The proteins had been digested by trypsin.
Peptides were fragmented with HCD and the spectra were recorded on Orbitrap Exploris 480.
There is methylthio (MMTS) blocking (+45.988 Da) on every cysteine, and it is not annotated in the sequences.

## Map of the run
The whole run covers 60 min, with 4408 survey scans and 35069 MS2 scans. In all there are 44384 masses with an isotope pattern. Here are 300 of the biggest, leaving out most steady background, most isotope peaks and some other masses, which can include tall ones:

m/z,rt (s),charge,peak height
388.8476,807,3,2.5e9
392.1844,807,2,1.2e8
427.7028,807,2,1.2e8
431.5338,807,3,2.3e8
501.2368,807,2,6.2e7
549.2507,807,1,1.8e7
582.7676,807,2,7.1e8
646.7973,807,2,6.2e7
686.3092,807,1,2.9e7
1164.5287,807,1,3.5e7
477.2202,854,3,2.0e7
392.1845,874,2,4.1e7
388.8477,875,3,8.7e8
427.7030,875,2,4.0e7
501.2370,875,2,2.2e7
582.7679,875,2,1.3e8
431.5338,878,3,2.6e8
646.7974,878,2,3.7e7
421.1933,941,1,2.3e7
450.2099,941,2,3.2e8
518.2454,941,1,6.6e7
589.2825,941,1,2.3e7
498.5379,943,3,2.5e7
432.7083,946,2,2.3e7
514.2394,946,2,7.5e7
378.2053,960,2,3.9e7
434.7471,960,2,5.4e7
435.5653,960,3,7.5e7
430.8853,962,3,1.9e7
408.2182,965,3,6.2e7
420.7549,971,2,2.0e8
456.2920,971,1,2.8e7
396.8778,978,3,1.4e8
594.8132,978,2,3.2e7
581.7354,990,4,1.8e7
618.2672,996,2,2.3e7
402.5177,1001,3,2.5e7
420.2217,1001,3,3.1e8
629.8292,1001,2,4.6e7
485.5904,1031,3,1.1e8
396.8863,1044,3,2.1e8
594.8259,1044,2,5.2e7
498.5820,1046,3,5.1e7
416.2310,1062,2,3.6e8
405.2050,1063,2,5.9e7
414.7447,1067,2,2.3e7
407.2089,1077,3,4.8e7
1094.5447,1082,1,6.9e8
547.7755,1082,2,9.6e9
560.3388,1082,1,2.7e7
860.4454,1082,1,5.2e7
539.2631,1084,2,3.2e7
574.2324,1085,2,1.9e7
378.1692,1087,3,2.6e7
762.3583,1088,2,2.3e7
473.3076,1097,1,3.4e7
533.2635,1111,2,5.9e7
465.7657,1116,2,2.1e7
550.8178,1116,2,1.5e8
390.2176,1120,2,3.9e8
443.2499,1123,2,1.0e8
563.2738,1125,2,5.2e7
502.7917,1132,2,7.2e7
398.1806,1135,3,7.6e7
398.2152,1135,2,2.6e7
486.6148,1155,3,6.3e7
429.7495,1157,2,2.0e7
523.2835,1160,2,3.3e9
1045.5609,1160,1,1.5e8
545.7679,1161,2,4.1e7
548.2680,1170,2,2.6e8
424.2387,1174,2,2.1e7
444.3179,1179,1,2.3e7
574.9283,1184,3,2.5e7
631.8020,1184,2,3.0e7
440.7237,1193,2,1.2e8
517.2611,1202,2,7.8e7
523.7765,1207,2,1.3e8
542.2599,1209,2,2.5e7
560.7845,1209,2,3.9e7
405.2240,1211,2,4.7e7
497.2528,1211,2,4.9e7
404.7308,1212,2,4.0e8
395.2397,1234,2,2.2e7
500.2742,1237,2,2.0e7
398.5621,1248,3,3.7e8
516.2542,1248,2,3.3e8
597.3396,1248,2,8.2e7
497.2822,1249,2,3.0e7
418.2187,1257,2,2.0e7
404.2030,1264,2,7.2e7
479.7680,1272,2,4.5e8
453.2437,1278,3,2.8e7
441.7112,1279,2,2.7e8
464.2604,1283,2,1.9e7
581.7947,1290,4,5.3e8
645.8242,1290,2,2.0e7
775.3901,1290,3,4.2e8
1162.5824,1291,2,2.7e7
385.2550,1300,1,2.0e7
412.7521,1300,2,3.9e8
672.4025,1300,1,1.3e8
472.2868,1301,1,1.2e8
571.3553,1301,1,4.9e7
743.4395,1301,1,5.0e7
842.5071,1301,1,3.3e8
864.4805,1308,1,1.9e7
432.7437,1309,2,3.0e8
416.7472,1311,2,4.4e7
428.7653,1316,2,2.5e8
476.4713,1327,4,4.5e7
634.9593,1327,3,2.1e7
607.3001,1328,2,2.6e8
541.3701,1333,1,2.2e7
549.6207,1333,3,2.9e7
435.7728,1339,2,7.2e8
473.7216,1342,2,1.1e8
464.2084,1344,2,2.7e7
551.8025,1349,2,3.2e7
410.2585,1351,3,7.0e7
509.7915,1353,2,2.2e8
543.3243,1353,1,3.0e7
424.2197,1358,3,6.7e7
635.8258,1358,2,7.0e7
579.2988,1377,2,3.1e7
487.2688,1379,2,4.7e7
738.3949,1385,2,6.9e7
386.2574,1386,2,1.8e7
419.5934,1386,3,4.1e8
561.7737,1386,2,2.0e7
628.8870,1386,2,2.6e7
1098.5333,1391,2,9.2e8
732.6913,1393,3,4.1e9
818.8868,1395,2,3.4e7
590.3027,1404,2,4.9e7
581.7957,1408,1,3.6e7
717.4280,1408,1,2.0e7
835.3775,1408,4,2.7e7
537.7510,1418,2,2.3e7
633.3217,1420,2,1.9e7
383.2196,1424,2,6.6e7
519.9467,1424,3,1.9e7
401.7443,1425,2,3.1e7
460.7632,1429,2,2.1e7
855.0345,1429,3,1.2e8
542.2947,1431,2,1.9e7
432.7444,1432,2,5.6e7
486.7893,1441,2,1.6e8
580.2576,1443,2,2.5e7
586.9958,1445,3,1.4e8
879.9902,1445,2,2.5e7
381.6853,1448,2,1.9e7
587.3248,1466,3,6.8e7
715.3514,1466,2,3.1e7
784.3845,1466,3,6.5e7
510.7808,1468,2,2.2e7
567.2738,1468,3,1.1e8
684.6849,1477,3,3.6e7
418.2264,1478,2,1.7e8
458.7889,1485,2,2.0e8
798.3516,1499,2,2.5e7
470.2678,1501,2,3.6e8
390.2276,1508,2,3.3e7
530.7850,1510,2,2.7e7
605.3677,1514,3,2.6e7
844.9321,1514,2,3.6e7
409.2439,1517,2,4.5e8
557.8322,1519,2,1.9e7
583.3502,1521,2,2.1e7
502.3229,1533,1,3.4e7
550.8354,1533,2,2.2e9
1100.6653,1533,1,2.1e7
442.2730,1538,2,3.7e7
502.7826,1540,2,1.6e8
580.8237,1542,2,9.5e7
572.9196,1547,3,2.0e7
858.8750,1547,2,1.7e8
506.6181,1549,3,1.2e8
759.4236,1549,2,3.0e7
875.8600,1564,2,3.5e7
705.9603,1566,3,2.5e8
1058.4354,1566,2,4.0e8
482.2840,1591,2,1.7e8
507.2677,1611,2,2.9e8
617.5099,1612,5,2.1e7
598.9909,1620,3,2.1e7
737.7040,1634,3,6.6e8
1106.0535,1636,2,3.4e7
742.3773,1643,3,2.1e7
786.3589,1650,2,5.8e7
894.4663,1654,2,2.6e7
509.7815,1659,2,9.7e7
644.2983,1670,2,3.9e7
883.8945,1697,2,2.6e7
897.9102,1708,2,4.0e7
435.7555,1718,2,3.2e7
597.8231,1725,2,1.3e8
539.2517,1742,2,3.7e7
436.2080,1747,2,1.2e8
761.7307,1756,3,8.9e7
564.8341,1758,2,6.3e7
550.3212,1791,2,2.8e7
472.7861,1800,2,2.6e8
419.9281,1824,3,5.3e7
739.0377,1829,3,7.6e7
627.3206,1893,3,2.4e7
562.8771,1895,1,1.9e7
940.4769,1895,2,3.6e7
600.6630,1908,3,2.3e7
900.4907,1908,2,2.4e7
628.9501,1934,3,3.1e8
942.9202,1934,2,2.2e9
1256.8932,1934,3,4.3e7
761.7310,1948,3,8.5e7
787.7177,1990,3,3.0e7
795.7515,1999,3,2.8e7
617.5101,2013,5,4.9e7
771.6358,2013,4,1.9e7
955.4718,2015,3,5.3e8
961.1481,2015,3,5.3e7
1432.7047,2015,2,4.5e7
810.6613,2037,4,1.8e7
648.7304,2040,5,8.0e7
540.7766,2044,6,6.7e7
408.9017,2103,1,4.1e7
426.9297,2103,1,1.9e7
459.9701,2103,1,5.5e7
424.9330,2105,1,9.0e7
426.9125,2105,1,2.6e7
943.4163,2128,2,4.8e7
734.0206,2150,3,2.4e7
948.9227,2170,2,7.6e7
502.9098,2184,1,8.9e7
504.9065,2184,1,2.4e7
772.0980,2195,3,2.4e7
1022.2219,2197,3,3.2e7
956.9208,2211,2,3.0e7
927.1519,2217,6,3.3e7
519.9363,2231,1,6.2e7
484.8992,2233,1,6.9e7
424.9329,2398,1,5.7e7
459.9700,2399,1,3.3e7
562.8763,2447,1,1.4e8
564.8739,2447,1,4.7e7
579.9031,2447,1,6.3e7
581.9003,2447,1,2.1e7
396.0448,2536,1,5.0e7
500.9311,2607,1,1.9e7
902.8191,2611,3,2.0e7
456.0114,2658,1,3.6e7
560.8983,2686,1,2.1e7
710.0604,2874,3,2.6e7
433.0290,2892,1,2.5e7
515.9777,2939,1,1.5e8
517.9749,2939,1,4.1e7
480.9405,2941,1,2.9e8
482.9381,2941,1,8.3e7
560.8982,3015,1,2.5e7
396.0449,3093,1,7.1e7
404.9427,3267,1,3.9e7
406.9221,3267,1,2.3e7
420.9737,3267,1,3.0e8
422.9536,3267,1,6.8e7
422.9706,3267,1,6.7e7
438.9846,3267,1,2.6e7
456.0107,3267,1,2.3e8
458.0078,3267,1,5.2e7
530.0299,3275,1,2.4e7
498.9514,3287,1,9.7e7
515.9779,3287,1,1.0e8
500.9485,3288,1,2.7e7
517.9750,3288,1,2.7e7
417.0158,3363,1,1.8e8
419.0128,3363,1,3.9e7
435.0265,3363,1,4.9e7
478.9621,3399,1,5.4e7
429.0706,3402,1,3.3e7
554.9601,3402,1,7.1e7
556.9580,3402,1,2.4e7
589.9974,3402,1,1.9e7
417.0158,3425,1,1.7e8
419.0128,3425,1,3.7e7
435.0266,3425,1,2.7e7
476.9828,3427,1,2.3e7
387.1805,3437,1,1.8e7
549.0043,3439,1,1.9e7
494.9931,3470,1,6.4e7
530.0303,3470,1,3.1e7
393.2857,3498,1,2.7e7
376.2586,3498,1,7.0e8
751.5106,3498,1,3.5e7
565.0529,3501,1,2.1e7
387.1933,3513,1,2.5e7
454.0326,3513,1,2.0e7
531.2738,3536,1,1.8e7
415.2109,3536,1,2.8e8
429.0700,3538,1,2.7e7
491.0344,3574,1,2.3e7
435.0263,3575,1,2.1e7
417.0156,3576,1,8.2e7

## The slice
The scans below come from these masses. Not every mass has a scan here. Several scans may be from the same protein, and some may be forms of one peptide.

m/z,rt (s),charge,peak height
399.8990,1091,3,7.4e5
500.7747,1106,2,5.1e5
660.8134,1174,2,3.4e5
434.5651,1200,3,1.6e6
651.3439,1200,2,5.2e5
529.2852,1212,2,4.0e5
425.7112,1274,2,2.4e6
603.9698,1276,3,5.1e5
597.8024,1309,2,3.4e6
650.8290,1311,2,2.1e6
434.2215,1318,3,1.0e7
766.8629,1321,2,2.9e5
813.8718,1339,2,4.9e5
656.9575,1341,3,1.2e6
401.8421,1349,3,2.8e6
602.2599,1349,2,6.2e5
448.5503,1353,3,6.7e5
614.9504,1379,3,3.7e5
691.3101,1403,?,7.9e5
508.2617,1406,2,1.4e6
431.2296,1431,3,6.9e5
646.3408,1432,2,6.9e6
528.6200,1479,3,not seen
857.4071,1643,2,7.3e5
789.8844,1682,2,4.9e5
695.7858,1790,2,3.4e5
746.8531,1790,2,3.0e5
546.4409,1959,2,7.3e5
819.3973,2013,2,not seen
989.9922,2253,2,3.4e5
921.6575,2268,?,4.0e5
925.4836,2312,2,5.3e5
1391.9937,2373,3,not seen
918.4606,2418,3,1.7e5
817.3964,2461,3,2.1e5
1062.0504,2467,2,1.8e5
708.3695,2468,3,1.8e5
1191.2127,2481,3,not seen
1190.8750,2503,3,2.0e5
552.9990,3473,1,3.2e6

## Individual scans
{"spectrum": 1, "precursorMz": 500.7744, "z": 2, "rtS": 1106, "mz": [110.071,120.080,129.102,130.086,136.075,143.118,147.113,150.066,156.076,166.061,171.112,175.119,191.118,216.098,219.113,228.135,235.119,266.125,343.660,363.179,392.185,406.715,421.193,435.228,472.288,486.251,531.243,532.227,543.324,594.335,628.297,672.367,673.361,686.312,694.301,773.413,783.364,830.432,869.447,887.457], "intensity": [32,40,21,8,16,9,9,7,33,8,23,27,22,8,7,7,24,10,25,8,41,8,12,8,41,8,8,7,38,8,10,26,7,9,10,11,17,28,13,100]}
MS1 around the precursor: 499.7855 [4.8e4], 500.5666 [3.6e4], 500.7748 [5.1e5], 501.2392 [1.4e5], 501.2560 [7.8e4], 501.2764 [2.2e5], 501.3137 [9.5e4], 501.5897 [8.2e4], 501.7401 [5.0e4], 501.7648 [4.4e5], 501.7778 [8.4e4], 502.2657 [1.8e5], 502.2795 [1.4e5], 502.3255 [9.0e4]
Possible identities: {"IGGTEAPTVR": "99%"}
Peaks accounted for:
y_9	887.457
y_4	472.288
y_5	543.324
y_8	830.432
y_1	175.119
y_6	672.367
b_2	171.112
y_9-H2O	869.447
y_7	773.413
a_2	143.118
int. GGT	216.098
y_9-H2O^2	435.228
y_8-H2O^2	406.715
b_3	228.135

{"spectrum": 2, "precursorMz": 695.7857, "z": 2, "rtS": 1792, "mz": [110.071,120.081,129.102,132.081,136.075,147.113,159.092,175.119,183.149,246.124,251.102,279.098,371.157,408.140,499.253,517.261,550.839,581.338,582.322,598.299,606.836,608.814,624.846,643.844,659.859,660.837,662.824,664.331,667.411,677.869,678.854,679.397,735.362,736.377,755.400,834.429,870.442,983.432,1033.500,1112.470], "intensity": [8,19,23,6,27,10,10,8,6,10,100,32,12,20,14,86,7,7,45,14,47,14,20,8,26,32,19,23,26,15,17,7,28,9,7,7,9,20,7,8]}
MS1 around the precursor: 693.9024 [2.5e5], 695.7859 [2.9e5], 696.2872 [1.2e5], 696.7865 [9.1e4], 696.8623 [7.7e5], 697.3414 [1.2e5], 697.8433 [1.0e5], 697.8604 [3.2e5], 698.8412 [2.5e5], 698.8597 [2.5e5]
Possible identities: {"DYECVAFPGTDK": "99%"}
Peaks accounted for:
a_2	251.102
y_5	517.261
b_2	279.098
y_7	735.362
immonium Y	136.075
y_1-H2O	129.102
y_6	664.331
b_3	408.140
y_9	983.432
immonium F	120.081
y_5-H2O	499.253
int. PGTD	371.157
y_1	147.113
y_10	1112.470
y_8	834.429

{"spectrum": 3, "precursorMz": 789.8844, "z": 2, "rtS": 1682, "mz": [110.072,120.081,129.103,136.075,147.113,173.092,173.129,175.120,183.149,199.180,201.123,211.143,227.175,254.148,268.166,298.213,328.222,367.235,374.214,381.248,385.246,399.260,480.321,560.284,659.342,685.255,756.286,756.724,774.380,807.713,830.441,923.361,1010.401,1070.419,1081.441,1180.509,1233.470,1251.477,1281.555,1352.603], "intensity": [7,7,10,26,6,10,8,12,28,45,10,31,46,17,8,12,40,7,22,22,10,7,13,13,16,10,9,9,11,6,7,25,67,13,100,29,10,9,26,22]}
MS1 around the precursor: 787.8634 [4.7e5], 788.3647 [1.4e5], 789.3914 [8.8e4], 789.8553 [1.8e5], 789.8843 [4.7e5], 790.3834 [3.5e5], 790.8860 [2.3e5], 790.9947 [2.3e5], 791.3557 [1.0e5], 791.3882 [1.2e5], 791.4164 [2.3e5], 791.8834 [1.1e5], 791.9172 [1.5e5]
Possible identities: {"LLATVASCDAVDAQR": "99%"}
Peaks accounted for:
y_10	1081.441
y_9	1010.401
b_2	227.175
a_2	199.180
y_11	1180.509
y_12	1281.555
y_8	923.361
y_3	374.214
b_4-H2O	381.248
y_13	1352.603
y_6	659.342
b_5-H2O	480.321
b_3	298.213
y_1	175.120
y_7	774.380
int. TV	201.123
int. LATV	385.246
int. AT	173.092
int. TV-CO	173.129
b_4	399.260

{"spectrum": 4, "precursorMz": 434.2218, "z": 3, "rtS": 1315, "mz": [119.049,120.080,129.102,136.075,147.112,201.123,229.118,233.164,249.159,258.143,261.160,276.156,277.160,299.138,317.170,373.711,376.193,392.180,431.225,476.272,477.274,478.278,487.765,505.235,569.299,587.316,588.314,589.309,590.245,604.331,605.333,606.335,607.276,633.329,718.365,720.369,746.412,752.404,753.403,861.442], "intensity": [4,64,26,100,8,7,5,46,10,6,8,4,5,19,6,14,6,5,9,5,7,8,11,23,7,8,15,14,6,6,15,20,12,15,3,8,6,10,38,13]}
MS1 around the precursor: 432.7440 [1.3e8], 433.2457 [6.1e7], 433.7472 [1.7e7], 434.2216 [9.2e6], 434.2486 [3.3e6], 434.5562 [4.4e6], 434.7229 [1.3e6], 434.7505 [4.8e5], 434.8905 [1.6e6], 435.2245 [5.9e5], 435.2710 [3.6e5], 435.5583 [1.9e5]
Possible identities: {"YYLDLKENSR": "99%"}
Peaks accounted for:
immonium Y	136.075
y_4	505.235
a_2	299.138
y_5	633.329
y_6^2	373.711
y_7	861.442
y_8^2	487.765
y_7^2	431.225
y_9^2	569.299
y_6	746.412
y_5^2	317.170
y_3	376.193
int. YLD	392.180

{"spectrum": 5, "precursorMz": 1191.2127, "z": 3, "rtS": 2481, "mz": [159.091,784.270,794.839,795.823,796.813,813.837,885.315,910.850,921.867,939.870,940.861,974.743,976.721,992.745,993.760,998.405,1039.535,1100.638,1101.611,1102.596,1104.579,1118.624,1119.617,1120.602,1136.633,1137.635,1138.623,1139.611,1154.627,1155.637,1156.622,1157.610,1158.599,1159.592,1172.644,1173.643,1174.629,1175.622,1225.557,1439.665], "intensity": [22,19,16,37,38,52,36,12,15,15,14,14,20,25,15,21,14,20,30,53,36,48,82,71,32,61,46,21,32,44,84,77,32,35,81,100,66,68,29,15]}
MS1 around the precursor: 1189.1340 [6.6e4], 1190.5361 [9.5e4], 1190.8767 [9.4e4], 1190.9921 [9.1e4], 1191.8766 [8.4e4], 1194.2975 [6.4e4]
Possible identities: {"LGTFNGHGGVIWCLDVDWQSINLITGGGDSSCR with an M+2 precursor": "55%"}
Peaks accounted for:
y_9	885.315
immonium W	159.091
y_10	998.405
y_8	784.270

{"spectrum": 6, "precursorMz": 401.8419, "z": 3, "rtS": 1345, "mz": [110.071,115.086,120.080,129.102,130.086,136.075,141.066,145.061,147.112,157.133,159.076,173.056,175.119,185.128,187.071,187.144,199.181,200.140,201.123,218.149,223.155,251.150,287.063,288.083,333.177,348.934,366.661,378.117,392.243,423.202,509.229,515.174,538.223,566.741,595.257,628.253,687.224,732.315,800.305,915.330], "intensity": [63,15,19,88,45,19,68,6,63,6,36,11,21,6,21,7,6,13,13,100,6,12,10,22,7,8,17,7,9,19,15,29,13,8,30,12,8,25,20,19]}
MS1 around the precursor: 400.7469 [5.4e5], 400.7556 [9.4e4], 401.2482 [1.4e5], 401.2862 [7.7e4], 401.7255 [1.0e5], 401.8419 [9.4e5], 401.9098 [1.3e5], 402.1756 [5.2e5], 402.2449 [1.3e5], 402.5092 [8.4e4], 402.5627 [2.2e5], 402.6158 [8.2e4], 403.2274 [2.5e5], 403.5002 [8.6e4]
Possible identities: {"ADGDLHCLDAK": "99%"}
Peaks accounted for:
y_2	218.149
y_1-H2O	129.102
immonium H	110.071
y_1	147.112
y_1-NH3	130.086
a_2	159.076
y_5	595.257
int. DLHC	515.174
y_6	732.315
int. DGD	288.083
b_2	187.071
y_7^2	423.202
y_6^2	366.661
y_9^2	509.229
y_2-NH3	201.123
y_2-H2O	200.140
int. LH	251.150
int. DG	173.056
int. HC	287.063
y_10^2	566.741
int. CLD	378.117
y_3	333.177
int. DG-CO	145.061
int. LH-CO	223.155

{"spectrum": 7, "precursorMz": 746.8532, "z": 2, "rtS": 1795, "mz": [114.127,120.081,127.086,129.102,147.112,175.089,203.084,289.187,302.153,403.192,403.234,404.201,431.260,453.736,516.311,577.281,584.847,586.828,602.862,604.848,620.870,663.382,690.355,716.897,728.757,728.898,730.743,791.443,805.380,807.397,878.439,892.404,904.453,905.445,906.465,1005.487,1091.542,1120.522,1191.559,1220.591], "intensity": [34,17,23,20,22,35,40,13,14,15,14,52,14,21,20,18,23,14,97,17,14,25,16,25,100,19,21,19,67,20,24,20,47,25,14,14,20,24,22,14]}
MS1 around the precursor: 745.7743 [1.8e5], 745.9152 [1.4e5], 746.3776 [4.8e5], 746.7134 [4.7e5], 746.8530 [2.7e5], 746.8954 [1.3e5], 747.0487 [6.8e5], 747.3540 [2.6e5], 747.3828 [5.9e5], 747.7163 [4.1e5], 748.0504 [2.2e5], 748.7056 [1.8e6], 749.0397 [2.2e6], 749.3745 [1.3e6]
Possible identities: {"AMVADLSDDEIWK": "99%"}
Peaks accounted for:
y_6	805.380
b_2	203.084
a_2	175.089
y_9	1120.522
y_10	1191.559
y_1	147.112
y_1-H2O	129.102
y_7	892.404
y_5	690.355
y_6^2	403.192
b_3	302.153
y_8	1005.487

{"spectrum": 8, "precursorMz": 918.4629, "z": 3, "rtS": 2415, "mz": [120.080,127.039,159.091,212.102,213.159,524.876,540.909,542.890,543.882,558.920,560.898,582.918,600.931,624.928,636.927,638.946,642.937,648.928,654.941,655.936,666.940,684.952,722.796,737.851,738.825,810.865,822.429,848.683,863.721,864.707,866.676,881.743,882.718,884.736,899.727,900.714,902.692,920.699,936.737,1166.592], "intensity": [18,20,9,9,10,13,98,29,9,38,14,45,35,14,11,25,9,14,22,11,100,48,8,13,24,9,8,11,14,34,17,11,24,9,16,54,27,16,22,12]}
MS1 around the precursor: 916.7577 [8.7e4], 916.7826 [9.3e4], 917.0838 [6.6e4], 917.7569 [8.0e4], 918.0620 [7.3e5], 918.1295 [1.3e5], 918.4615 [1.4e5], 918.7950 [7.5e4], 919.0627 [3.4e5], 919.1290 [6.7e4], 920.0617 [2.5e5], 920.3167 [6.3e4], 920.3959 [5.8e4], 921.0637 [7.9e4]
Possible identities: {"IVMPNPASSGTGFLDVSAWLQTFGEK with an M+1 precursor": "40%"}
Peaks accounted for:
immonium F	120.080
y_10	1166.592
b_2	213.159
immonium W	159.091
y_7	822.429

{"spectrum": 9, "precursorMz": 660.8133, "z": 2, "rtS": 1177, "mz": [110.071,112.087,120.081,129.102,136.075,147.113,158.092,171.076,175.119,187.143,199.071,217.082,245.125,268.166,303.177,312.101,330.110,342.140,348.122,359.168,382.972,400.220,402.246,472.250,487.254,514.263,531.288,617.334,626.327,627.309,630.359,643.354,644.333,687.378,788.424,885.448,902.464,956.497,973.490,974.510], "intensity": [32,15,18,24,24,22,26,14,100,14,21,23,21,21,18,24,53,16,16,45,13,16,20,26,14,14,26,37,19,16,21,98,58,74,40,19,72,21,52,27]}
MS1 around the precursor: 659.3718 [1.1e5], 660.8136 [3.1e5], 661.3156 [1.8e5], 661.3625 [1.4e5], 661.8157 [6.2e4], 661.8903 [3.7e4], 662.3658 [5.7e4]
Possible identities: {"ESMANTGVEVQR": "99%"}
Peaks accounted for:
y_1	175.119
y_6	687.378
y_8	902.464
b_3-H2O	330.110
y_7	788.424
y_4	531.288
y_1-NH3	158.092
b_2	217.082
y_5	630.359
b_2-H2O	199.071
y_3	402.246
y_8-NH3	885.448
y_2	303.177
b_3	348.122
immonium R-NH3	112.087
y_9^2	487.254
y_4-NH3	514.263

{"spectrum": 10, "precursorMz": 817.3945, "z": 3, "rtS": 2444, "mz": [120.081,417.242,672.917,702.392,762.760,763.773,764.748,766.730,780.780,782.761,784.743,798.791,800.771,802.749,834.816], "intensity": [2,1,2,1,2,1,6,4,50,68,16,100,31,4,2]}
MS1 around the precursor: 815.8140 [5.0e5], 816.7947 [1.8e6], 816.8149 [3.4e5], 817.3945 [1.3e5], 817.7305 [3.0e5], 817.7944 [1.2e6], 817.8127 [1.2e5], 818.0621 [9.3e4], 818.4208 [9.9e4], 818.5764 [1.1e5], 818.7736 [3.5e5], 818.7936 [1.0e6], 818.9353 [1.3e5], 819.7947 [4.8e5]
Possible identities: {"LTPNNCDELLFDDVLWVAQAK": "60%"}
Peaks accounted for:
immonium F	120.081
y_6	702.392
y_4	417.242

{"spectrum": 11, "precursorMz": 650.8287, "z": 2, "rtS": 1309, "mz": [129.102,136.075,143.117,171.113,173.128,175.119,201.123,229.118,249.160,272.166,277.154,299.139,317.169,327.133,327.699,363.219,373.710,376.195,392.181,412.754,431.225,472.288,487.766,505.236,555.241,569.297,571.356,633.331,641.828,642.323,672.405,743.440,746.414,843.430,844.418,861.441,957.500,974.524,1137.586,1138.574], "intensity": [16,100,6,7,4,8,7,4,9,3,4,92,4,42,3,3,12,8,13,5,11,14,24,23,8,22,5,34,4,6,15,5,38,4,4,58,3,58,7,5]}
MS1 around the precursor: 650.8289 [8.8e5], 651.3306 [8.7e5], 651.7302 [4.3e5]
Same neutral mass as scan 4, in a different charge state and at about the same time. The peaks in common include scan 4's y_5, y_5^2, y_6, y_6^2, y_7, y_7^2, y_8^2 and y_9^2.
Possible identities: {"YYLDLKENSR": "99%"}
Peaks accounted for:
immonium Y	136.075
a_2	299.139
y_8	974.524
y_7	861.441
b_2	327.133
y_6	746.414
y_5	633.331
y_8^2	487.766
y_4	505.236
y_9^2	569.297
int. YLD	392.181
y_6^2	373.710
y_7^2	431.225
int. YL-CO	249.160
y_1	175.119
y_3	376.195
b_4	555.241
int. LD-CO	201.123
y_9	1137.586
int. LD	229.118
y_7-H2O	843.430
y_7-NH3	844.418
parent-H2O^2	641.828
y_5^2	317.169
int. YL	277.154
y_8-NH3	957.500

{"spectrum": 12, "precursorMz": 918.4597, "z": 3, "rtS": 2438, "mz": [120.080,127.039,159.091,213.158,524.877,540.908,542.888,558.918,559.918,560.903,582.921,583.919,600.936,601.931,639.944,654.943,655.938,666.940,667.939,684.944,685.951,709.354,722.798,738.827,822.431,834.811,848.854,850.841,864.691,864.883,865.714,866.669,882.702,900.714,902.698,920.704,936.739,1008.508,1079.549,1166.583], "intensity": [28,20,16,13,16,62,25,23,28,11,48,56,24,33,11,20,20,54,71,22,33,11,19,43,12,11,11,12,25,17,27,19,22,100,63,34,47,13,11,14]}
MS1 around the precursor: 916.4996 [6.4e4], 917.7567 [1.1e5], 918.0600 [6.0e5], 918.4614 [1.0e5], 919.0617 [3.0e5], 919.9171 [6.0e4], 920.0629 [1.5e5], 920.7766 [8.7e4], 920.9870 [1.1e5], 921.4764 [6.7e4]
Possible identities: {"IVMPNPASSGTGFLDVSAWLQTFGEK with an M+1 precursor": "60%"}
Peaks accounted for:
immonium F	120.080
immonium W	159.091
y_10	1166.583
b_2	213.158
y_8	1008.508
y_7	822.431
y_6	709.354
y_9	1079.549

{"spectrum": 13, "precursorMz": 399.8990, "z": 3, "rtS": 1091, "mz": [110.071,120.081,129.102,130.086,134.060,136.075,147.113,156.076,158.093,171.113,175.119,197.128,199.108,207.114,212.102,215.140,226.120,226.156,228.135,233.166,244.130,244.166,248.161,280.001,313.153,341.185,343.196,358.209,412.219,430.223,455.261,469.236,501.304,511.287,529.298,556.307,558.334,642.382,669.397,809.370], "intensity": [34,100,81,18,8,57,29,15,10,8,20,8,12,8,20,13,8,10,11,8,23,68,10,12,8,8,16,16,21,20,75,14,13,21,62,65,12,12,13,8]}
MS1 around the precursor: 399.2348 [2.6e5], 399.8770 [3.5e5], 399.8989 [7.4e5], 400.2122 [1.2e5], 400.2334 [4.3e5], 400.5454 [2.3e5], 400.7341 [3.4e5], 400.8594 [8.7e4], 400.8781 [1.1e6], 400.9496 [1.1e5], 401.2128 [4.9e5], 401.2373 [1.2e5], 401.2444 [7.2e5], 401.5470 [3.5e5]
Possible identities: {"KDVSVITPNPK": "99%"}
Peaks accounted for:
y_1-H2O	129.102
y_4	455.261
y_2	244.166
y_5	556.307
b_5	529.298
y_1	147.113
b_2	244.130
b_5-H2O	511.287
b_4-H2O	412.219
b_4	430.223
int. PN	212.102
y_1-NH3	130.086
b_3	343.196
y_3	358.209
y_6	669.397
int. IT	215.140
a_5	501.304
int. TP	199.108
b_6	642.382
y_4^2	228.135
y_2-H2O	226.156
y_3-NH3	341.185
int. TP-CO	171.113
b_2-H2O	226.120
int. IT-H2O	197.128
int. TPN	313.153

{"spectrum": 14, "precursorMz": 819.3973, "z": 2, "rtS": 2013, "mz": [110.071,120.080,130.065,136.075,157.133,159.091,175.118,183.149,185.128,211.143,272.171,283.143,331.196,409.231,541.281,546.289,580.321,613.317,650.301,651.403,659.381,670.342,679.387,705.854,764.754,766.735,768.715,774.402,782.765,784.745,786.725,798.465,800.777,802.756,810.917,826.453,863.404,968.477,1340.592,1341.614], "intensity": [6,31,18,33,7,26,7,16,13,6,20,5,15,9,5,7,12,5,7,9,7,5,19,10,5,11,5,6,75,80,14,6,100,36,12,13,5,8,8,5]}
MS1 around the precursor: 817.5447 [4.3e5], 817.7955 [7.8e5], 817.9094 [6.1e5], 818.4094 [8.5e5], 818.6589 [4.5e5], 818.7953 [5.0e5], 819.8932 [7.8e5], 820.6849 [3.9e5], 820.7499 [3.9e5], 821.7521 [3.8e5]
Possible identities: {"LALGGTCLNVGCIPSK": "90%"}
Peaks accounted for:
y_3	331.196
b_2	185.128
y_13	1340.592
y_6	650.301
a_2	157.133
y_8	863.404

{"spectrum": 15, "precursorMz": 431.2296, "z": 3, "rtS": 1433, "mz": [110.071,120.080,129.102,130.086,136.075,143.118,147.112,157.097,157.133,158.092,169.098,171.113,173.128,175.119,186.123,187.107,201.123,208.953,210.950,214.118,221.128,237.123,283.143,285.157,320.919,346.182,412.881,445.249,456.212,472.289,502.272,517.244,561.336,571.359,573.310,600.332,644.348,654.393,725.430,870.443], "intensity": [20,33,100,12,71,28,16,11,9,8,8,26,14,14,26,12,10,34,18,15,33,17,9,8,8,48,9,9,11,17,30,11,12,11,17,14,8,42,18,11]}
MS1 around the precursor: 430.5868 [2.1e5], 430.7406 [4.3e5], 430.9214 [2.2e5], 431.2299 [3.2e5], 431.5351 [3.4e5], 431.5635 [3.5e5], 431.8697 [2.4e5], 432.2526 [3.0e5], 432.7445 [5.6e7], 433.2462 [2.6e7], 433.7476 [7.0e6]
Possible identities: {"NVALSYAAGVGGGR": "99%"}
Peaks accounted for:
immonium Y	136.075
y_4	346.182
y_6	502.272
a_2	186.123
y_7	573.310
b_2	214.118
y_1	175.119
y_5	445.249
y_1-NH3	158.092
y_8	644.348
b_3	285.157

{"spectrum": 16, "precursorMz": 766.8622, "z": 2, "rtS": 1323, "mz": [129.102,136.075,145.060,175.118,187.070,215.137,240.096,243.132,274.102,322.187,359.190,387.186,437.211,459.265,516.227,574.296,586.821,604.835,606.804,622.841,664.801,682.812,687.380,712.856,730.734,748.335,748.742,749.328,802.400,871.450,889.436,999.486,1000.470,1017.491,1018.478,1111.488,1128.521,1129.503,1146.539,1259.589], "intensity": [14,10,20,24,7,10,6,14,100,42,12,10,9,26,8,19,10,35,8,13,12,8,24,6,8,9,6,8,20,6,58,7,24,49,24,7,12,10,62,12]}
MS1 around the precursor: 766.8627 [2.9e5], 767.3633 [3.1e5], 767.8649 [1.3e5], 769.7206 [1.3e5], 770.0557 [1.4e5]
Possible identities: {"SGEIEQSDIDNAVR": "99%"}
Peaks accounted for:
b_3	274.102
y_10	1146.539
y_8	889.436
y_9	1017.491
y_4	459.265
y_6	687.380
y_9-NH3	1000.470
y_1	175.118
y_7	802.400
b_2	145.060
y_5	574.296
int. EI	243.132
y_10-H2O	1128.521
a_4	359.190
b_4	387.186
y_10-NH3	1129.503
int. EI-CO	215.137
b_5	516.227
y_9-H2O	999.486
int. GE	187.070

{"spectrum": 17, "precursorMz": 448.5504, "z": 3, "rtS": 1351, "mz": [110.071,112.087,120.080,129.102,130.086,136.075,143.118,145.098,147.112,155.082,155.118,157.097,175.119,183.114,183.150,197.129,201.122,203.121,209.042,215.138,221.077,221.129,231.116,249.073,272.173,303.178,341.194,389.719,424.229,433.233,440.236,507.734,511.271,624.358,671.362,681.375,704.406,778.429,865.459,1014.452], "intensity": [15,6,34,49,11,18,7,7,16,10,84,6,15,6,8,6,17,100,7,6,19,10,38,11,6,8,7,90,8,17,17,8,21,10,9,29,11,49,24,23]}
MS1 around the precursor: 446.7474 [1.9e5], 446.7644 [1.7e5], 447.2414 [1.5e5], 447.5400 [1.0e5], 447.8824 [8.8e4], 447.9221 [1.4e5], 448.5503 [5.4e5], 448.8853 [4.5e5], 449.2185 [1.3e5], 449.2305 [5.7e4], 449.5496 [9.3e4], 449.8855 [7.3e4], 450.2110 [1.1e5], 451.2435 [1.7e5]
Possible identities: {"VMVCSPGLAHQR": "99%"}
Peaks accounted for:
a_2	203.121
y_7^2	389.719
y_7	778.429
b_2	231.116
y_6	681.375
y_8	865.459
y_9	1014.452
y_4	511.271
int. VC-CO	221.077
y_3	440.236
y_8^2	433.233
y_1	175.119
immonium H	110.071
int. VC	249.073
int. PG	155.082
y_5	624.358
y_2	303.178
y_8-H2O^2	424.229
y_9^2	507.734
y_6^2	341.194
immonium R-NH3	112.087

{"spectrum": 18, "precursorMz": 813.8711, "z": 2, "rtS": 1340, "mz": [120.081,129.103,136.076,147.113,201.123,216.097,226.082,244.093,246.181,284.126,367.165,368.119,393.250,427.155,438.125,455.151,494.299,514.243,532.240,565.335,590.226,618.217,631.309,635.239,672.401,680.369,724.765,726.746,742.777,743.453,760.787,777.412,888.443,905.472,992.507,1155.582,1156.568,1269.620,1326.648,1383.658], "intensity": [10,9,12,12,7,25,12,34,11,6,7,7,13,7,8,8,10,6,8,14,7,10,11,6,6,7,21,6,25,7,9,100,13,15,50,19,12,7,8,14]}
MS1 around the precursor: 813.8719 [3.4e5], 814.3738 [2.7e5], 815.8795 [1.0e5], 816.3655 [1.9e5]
Possible identities: {"NEGGNYSQPDATFVK": "99%"}
Peaks accounted for:
y_7	777.412
y_9	992.507
b_2	244.093
a_2	216.097
y_10	1155.582
y_8	905.472
y_13	1383.658
y_5	565.335
y_8-NH3	888.443
y_3	393.250
immonium Y	136.076
y_1	147.113
b_2-H2O	226.082
int. PDATFV	631.309
y_2	246.181
immonium F	120.081
b_6-NH3	618.217
y_4	494.299
y_1-H2O	129.103
b_5-NH3	455.151
int. PDATF	532.240
y_12	1326.648
y_11	1269.620
y_6	680.369
int. PDA	284.126
b_6	635.239

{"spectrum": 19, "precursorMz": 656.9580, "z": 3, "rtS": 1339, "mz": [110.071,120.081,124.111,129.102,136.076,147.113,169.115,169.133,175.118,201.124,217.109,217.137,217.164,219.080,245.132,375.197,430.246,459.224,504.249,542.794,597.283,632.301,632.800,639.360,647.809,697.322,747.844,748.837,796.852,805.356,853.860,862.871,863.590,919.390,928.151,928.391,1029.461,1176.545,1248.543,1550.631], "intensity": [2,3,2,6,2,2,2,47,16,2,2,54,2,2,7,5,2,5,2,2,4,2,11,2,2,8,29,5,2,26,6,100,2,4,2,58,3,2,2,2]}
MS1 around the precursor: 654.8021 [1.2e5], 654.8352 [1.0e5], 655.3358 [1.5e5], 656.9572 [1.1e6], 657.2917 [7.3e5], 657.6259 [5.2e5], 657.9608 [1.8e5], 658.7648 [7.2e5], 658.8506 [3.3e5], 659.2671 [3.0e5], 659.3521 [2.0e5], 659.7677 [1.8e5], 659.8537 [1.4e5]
Possible identities: {"IMDDTEAFEREQEAER": "99%"}
Peaks accounted for:
y_14^2	862.871
y_15^2	928.391
a_2	217.137
y_12^2	747.844
y_13^2	805.356
y_1	175.118
y_10^2	632.800
y_11^2	697.322
b_2	245.132
y_14-H2O^2	853.860
y_3	375.197
y_7^2	459.224
y_15-H2O^2	919.390
y_9^2	597.283
y_8-NH3	1029.461
immonium F	120.081
y_13-NH3^2	796.852
y_5	632.301
y_4	504.249

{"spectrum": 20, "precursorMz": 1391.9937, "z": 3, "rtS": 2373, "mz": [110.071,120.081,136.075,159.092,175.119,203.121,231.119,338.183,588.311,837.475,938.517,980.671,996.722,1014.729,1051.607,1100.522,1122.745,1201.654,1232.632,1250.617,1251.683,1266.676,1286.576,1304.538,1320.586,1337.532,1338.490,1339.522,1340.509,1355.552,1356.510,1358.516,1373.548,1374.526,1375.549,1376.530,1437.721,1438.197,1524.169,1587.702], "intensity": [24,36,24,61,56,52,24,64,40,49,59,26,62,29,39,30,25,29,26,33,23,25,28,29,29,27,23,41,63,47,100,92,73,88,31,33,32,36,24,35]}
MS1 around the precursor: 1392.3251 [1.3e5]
Possible identities: {"ADGSLALASTIGAGNPLTSGDTPLLTCDVWEHAYYIDYR with an M+1 precursor": "40%"}
Peaks accounted for:
y_2	338.183
immonium W	159.092
y_1	175.119
y_8	1100.522
immonium Y	136.075
immonium H	110.071

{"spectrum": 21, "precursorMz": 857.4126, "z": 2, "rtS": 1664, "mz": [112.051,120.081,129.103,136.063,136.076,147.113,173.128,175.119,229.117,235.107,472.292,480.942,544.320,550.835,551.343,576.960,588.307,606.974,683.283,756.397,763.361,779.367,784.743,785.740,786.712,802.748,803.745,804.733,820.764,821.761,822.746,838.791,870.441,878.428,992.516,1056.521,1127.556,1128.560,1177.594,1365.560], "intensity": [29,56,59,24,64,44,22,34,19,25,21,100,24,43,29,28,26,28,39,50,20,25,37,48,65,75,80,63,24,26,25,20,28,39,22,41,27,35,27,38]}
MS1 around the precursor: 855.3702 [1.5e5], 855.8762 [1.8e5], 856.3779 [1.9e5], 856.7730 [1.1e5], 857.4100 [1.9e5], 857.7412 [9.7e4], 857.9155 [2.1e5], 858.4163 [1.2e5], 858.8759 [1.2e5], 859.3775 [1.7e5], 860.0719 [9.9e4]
Possible identities: {"SLDAAEAWNPDGIAQR": "90%"}
Peaks accounted for:
y_7	756.397
y_9	1056.521
y_10 iso1	1128.560
y_1	175.119
y_8	870.441
y_10	1127.556
y_5	544.320
a_2	173.128

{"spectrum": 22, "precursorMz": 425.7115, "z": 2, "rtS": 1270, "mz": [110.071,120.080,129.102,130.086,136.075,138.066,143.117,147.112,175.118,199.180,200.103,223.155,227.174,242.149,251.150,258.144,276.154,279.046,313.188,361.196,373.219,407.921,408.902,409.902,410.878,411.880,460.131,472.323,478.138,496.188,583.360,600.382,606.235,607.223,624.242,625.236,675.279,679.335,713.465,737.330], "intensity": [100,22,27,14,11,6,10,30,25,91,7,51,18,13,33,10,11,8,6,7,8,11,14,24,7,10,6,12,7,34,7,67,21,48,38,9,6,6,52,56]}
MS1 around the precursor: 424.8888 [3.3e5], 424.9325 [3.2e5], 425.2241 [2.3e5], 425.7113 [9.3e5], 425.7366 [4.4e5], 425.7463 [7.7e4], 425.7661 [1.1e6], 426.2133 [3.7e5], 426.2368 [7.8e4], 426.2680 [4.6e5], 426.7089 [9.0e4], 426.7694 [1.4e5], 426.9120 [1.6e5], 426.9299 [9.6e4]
Possible identities: {"ILQACEK": "98%"}
Peaks accounted for:
a_2	199.180
y_6	737.330
y_5-NH3	607.223
y_5	624.242
y_4	496.188
y_1	147.112
y_1-H2O	129.102
y_5-H2O	606.235
b_2	227.174
y_1-NH3	130.086
y_2	276.154
y_2-H2O	258.144
int. QACE	478.138
int. LQA	313.188

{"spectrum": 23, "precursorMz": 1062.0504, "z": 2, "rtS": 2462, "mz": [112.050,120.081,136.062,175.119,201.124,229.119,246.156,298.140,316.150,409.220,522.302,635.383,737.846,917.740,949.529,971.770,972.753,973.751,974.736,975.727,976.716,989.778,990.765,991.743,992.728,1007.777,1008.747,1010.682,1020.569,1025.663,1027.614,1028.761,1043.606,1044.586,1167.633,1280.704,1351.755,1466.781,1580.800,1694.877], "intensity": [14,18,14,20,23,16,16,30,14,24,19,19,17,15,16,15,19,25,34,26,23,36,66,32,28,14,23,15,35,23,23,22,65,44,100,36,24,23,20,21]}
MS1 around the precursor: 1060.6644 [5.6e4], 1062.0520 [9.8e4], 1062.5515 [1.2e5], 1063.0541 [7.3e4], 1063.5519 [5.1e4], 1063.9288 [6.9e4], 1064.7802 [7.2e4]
Possible identities: {"DLSLNNDAIFAQWLLYAR": "99%"}
Peaks accounted for:
y_9	1167.633
y_10	1280.704
y_8	1020.569
b_3-H2O	298.140
y_11	1351.755
y_3	409.220
y_12	1466.781
a_2	201.124
y_14	1694.877
y_13	1580.800
y_1	175.119
y_4	522.302
y_5	635.383
immonium F	120.081
y_7	949.529
b_2	229.119
y_2	246.156
b_3	316.150

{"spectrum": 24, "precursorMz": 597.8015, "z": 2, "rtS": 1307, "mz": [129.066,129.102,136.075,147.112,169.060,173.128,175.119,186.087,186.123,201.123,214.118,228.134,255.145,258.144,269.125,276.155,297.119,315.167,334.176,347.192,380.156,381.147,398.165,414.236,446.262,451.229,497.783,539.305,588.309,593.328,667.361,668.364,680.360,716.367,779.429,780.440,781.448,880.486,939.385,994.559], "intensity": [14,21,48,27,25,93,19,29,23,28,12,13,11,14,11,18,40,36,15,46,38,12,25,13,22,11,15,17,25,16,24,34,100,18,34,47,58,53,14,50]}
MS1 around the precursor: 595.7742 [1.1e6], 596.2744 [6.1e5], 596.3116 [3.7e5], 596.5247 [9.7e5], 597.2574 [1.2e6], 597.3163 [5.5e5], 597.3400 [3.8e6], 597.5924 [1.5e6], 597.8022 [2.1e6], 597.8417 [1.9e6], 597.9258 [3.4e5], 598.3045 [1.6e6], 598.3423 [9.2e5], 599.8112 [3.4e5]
Possible identities: {"EGQTVSFVAEK": "99%"}
Peaks accounted for:
y_6	680.360
y_3	347.192
b_3-H2O	297.119
y_7	779.429
y_1	147.112
b_2-H2O	169.060
b_4-H2O	398.165
y_4	446.262
y_1-H2O	129.102
y_2	276.155
y_5	593.328
int. VSF	334.176
y_2-H2O	258.144
Further peaks fit a co-eluting peptide: SINVIQHINR (2+), giving y_1 175.119, b_2 201.123, b_3 315.167, b_4 414.236, y_4 539.305, y_5 667.361

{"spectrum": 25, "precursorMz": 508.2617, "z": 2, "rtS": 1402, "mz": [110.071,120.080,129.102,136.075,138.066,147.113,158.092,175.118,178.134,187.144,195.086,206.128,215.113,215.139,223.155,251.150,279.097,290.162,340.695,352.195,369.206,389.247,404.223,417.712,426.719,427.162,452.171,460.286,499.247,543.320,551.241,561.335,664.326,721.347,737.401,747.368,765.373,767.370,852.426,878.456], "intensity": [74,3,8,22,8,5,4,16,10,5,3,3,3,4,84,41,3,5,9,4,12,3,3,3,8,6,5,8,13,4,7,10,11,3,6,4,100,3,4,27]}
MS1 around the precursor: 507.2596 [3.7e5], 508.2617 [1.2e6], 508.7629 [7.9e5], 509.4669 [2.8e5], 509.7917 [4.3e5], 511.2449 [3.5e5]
Possible identities: {"HITLVCAGR": "99%"}
Peaks accounted for:
y_7	765.373
a_2	223.155
immonium H	110.071
b_2	251.150
y_8	878.456
y_1	175.118
y_6	664.326
y_5	551.241
int. IT-CO	187.144
y_4	452.171
int. IT	215.139
y_7-H2O	747.368
y_1-NH3	158.092
b_3	352.195
y_2-NH3	215.113

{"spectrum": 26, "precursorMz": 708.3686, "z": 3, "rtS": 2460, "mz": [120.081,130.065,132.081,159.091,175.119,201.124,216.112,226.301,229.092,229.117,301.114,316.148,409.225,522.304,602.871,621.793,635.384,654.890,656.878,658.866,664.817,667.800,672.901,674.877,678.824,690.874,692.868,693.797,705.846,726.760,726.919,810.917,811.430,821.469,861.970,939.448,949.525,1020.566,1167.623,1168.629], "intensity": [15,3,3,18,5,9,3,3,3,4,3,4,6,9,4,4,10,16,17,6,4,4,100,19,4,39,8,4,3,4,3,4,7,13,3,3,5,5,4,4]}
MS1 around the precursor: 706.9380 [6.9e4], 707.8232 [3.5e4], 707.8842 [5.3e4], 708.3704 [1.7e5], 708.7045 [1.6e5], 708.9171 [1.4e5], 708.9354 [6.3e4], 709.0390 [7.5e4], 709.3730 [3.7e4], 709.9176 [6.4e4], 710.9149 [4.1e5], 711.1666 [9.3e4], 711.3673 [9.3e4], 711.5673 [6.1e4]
The same neutral mass as scan 23, at another charge and at about the same time. Recurring here: that scan's b_3, y_1, y_3, y_4, y_5, y_7, y_8 and y_9.
Possible identities: {"DLSLNNDAIFAQWLLYAR": "99%"}
Peaks accounted for:
immonium W	159.091
immonium F	120.081
y_6	821.469
y_5	635.384
a_2	201.124
y_4	522.304
y_3	409.225
y_8	1020.566
y_7	949.525
y_1	175.119
y_9 iso1	1168.629
b_2	229.117
y_9	1167.623
b_3	316.148
b_9-NH3	939.448
int. NDA	301.114

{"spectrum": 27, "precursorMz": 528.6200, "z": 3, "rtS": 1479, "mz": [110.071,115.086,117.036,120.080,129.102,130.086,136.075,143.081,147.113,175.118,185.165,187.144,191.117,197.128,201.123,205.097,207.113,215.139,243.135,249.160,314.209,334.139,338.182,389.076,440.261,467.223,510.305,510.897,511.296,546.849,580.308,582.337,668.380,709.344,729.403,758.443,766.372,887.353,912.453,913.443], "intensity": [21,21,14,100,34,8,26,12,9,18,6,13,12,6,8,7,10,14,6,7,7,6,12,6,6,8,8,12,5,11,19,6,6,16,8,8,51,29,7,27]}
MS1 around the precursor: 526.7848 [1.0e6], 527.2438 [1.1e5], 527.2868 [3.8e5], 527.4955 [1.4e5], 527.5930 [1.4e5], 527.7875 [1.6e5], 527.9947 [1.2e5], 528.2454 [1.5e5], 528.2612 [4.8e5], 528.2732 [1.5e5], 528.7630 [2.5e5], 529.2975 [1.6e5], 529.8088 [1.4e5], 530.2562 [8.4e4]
Possible identities: {"ITELTIDEHLTAAR with an M+1 precursor": "75%"}
Peaks accounted for:
immonium H	110.071
y_1	175.118
b_2	215.139
a_2	187.144
y_8	912.453
y_6	668.380
b_2-H2O	197.128

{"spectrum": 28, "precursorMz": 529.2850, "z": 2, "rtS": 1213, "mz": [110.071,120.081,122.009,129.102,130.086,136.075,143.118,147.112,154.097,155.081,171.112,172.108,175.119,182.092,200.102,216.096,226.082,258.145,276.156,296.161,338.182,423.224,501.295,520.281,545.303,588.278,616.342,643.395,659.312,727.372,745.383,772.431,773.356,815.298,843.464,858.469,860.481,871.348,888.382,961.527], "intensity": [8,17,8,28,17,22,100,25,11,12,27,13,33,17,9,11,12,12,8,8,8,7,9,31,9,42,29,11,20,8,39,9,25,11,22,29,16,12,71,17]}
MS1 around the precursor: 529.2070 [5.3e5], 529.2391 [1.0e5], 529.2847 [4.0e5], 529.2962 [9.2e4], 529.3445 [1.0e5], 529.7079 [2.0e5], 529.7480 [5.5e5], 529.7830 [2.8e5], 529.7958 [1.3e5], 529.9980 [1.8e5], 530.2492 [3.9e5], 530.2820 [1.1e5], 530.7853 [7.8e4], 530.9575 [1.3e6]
Possible identities: {"QALAEELQR": "95%"}
Peaks accounted for:
y_6	745.383
y_1	175.119
parent-H2O^2	520.281
y_7	858.469
b_2-H2O	182.092
a_2	172.108
b_2	200.102
y_4	545.303
y_6-H2O	727.372
b_3-NH3	296.161

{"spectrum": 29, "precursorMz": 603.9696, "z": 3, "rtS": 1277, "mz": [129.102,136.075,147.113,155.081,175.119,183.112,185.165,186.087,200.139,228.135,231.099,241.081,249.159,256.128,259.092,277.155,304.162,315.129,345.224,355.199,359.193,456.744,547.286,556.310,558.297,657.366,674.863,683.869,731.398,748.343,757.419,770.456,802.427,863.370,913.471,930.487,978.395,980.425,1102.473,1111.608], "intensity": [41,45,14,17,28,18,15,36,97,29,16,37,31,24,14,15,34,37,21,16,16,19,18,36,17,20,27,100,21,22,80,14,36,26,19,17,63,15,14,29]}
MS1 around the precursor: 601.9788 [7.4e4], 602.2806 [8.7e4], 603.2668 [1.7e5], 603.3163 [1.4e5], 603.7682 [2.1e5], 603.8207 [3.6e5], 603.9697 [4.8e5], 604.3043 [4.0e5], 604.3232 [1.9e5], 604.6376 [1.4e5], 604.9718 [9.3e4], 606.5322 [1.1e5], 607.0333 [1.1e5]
Possible identities: {"EEGQPGTPEKPLSDLGR": "90%"}
Peaks accounted for:
y_13^2	683.869
y_7	757.419
b_2-H2O	241.081
int. EGQ	315.129
y_10^2	556.310
y_10	1111.608
y_1	175.119
y_13-H2O^2	674.863
int. PGT	256.128
y_3	345.224
y_5	547.286
int. PEK	355.199
a_2	231.099
b_2	259.092

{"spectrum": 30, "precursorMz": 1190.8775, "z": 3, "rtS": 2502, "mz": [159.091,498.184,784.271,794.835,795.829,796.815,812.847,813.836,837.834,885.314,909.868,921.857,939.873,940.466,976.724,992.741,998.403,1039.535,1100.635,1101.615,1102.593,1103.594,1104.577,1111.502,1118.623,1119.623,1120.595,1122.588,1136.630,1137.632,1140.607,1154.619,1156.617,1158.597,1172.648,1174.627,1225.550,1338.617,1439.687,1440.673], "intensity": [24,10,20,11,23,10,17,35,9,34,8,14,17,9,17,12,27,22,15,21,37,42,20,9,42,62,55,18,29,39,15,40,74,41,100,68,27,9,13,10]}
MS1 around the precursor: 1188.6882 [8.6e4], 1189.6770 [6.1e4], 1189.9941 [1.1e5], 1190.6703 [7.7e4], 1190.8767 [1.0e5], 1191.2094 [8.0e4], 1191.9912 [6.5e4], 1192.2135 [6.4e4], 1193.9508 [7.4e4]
Possible identities: {"LGTFNGHGGVIWCLDVDWQSINLITGGGDSSCR with an M+1 precursor": "90%"}
Peaks accounted for:
y_9	885.314
y_12	1225.550
y_10	998.403
immonium W	159.091
y_8	784.271
y_4	498.184
y_11	1111.502
y_13	1338.617
b_10	940.466

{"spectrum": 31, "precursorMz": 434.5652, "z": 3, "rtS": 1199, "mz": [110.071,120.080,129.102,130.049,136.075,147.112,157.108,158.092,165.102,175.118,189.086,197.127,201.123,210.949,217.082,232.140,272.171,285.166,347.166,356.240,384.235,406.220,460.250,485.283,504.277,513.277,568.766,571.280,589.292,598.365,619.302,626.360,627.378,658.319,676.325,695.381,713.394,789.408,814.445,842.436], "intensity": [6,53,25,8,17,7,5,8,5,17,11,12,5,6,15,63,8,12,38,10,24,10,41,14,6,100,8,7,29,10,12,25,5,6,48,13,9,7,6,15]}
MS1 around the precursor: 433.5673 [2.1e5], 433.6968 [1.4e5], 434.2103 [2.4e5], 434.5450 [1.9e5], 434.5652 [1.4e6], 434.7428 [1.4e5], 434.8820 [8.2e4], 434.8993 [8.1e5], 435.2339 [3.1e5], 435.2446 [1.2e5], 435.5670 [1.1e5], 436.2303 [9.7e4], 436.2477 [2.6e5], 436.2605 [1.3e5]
Possible identities: {"RQVEISEIDGR": "99%"}
Peaks accounted for:
b_4	513.277
y_2	232.140
y_6	676.325
y_4	460.250
y_3	347.166
y_5	589.292
b_5	626.360
b_3	384.235
y_1	175.118
b_7	842.436
int. SE	217.082
a_4	485.283
b_6-H2O	695.381
b_2	285.166
int. SE-CO	189.086
a_5	598.365
a_3	356.240
b_6	713.394
y_1-NH3	158.092
y_5-H2O	571.280
y_7	789.408
a_7	814.445
y_6-H2O	658.319
y_1-H2O	157.108
int. IS	201.123

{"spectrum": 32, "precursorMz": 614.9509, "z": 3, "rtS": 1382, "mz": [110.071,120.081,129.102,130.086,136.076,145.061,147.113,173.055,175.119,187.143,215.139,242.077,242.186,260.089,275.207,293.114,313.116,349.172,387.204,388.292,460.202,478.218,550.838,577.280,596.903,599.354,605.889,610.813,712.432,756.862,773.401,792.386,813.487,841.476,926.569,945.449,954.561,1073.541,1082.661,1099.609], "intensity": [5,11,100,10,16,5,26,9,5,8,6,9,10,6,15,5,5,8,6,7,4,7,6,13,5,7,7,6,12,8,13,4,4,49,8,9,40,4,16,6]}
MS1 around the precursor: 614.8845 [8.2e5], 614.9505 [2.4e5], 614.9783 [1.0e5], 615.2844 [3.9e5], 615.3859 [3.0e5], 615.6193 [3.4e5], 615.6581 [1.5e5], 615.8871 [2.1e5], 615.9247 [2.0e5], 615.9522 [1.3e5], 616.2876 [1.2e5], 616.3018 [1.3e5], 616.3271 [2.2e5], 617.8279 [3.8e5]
Possible identities: {"DGSAYEFKGDPVVESDK": "99%"}
Peaks accounted for:
y_1-H2O	129.102
y_1	147.113
immonium Y	136.076
y_7	773.401
y_5	577.280
immonium F	120.081
y_1-NH3	130.086
y_9	945.449
b_2	173.055
b_3-H2O	242.077
y_13^2	756.862
y_3	349.172
y_4	478.218
b_3	260.089
y_11^2	610.813
y_7^2	387.204
a_2	145.061
b_4-H2O	313.116
y_14^2	792.386
y_4-H2O	460.202
y_10	1073.541

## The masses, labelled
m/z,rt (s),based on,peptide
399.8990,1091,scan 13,KDVSVITPNPK
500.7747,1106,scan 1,IGGTEAPTVR
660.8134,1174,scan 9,ESMANTGVEVQR
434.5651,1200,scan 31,RQVEISEIDGR
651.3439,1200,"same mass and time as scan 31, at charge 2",RQVEISEIDGR
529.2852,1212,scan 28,QALAEELQR
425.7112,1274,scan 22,ILQACEK
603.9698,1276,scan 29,EEGQPGTPEKPLSDLGR
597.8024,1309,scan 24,EGQTVSFVAEK
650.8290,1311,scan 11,YYLDLKENSR
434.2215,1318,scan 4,YYLDLKENSR
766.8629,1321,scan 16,SGEIEQSDIDNAVR
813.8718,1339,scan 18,NEGGNYSQPDATFVK
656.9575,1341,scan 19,IMDDTEAFEREQEAER
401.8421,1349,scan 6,ADGDLHCLDAK
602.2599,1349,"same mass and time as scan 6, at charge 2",ADGDLHCLDAK
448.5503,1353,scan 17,VMVCSPGLAHQR
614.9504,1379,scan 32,DGSAYEFKGDPVVESDK
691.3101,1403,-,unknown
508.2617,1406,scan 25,HITLVCAGR
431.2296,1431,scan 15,NVALSYAAGVGGGR
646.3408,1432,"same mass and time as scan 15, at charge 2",NVALSYAAGVGGGR
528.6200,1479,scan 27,ITELTIDEHLTAAR with an M+1 precursor (uncertain)
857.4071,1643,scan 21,SLDAAEAWNPDGIAQR
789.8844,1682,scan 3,LLATVASCDAVDAQR
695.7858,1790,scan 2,DYECVAFPGTDK
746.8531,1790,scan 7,AMVADLSDDEIWK
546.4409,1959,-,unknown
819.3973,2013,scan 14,LALGGTCLNVGCIPSK
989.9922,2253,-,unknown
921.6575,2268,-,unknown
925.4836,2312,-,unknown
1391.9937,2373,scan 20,ADGSLALASTIGAGNPLTSGDTPLLTCDVWEHAYYIDYR with an M+1 precursor (only a guess)
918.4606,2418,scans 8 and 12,IVMPNPASSGTGFLDVSAWLQTFGEK with an M+1 precursor (uncertain)
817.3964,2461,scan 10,LTPNNCDELLFDDVLWVAQAK (uncertain)
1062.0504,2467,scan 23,DLSLNNDAIFAQWLLYAR
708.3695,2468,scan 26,DLSLNNDAIFAQWLLYAR
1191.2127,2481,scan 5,LGTFNGHGGVIWCLDVDWQSINLITGGGDSSCR with an M+2 precursor (uncertain)
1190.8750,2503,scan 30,LGTFNGHGGVIWCLDVDWQSINLITGGGDSSCR with an M+1 precursor
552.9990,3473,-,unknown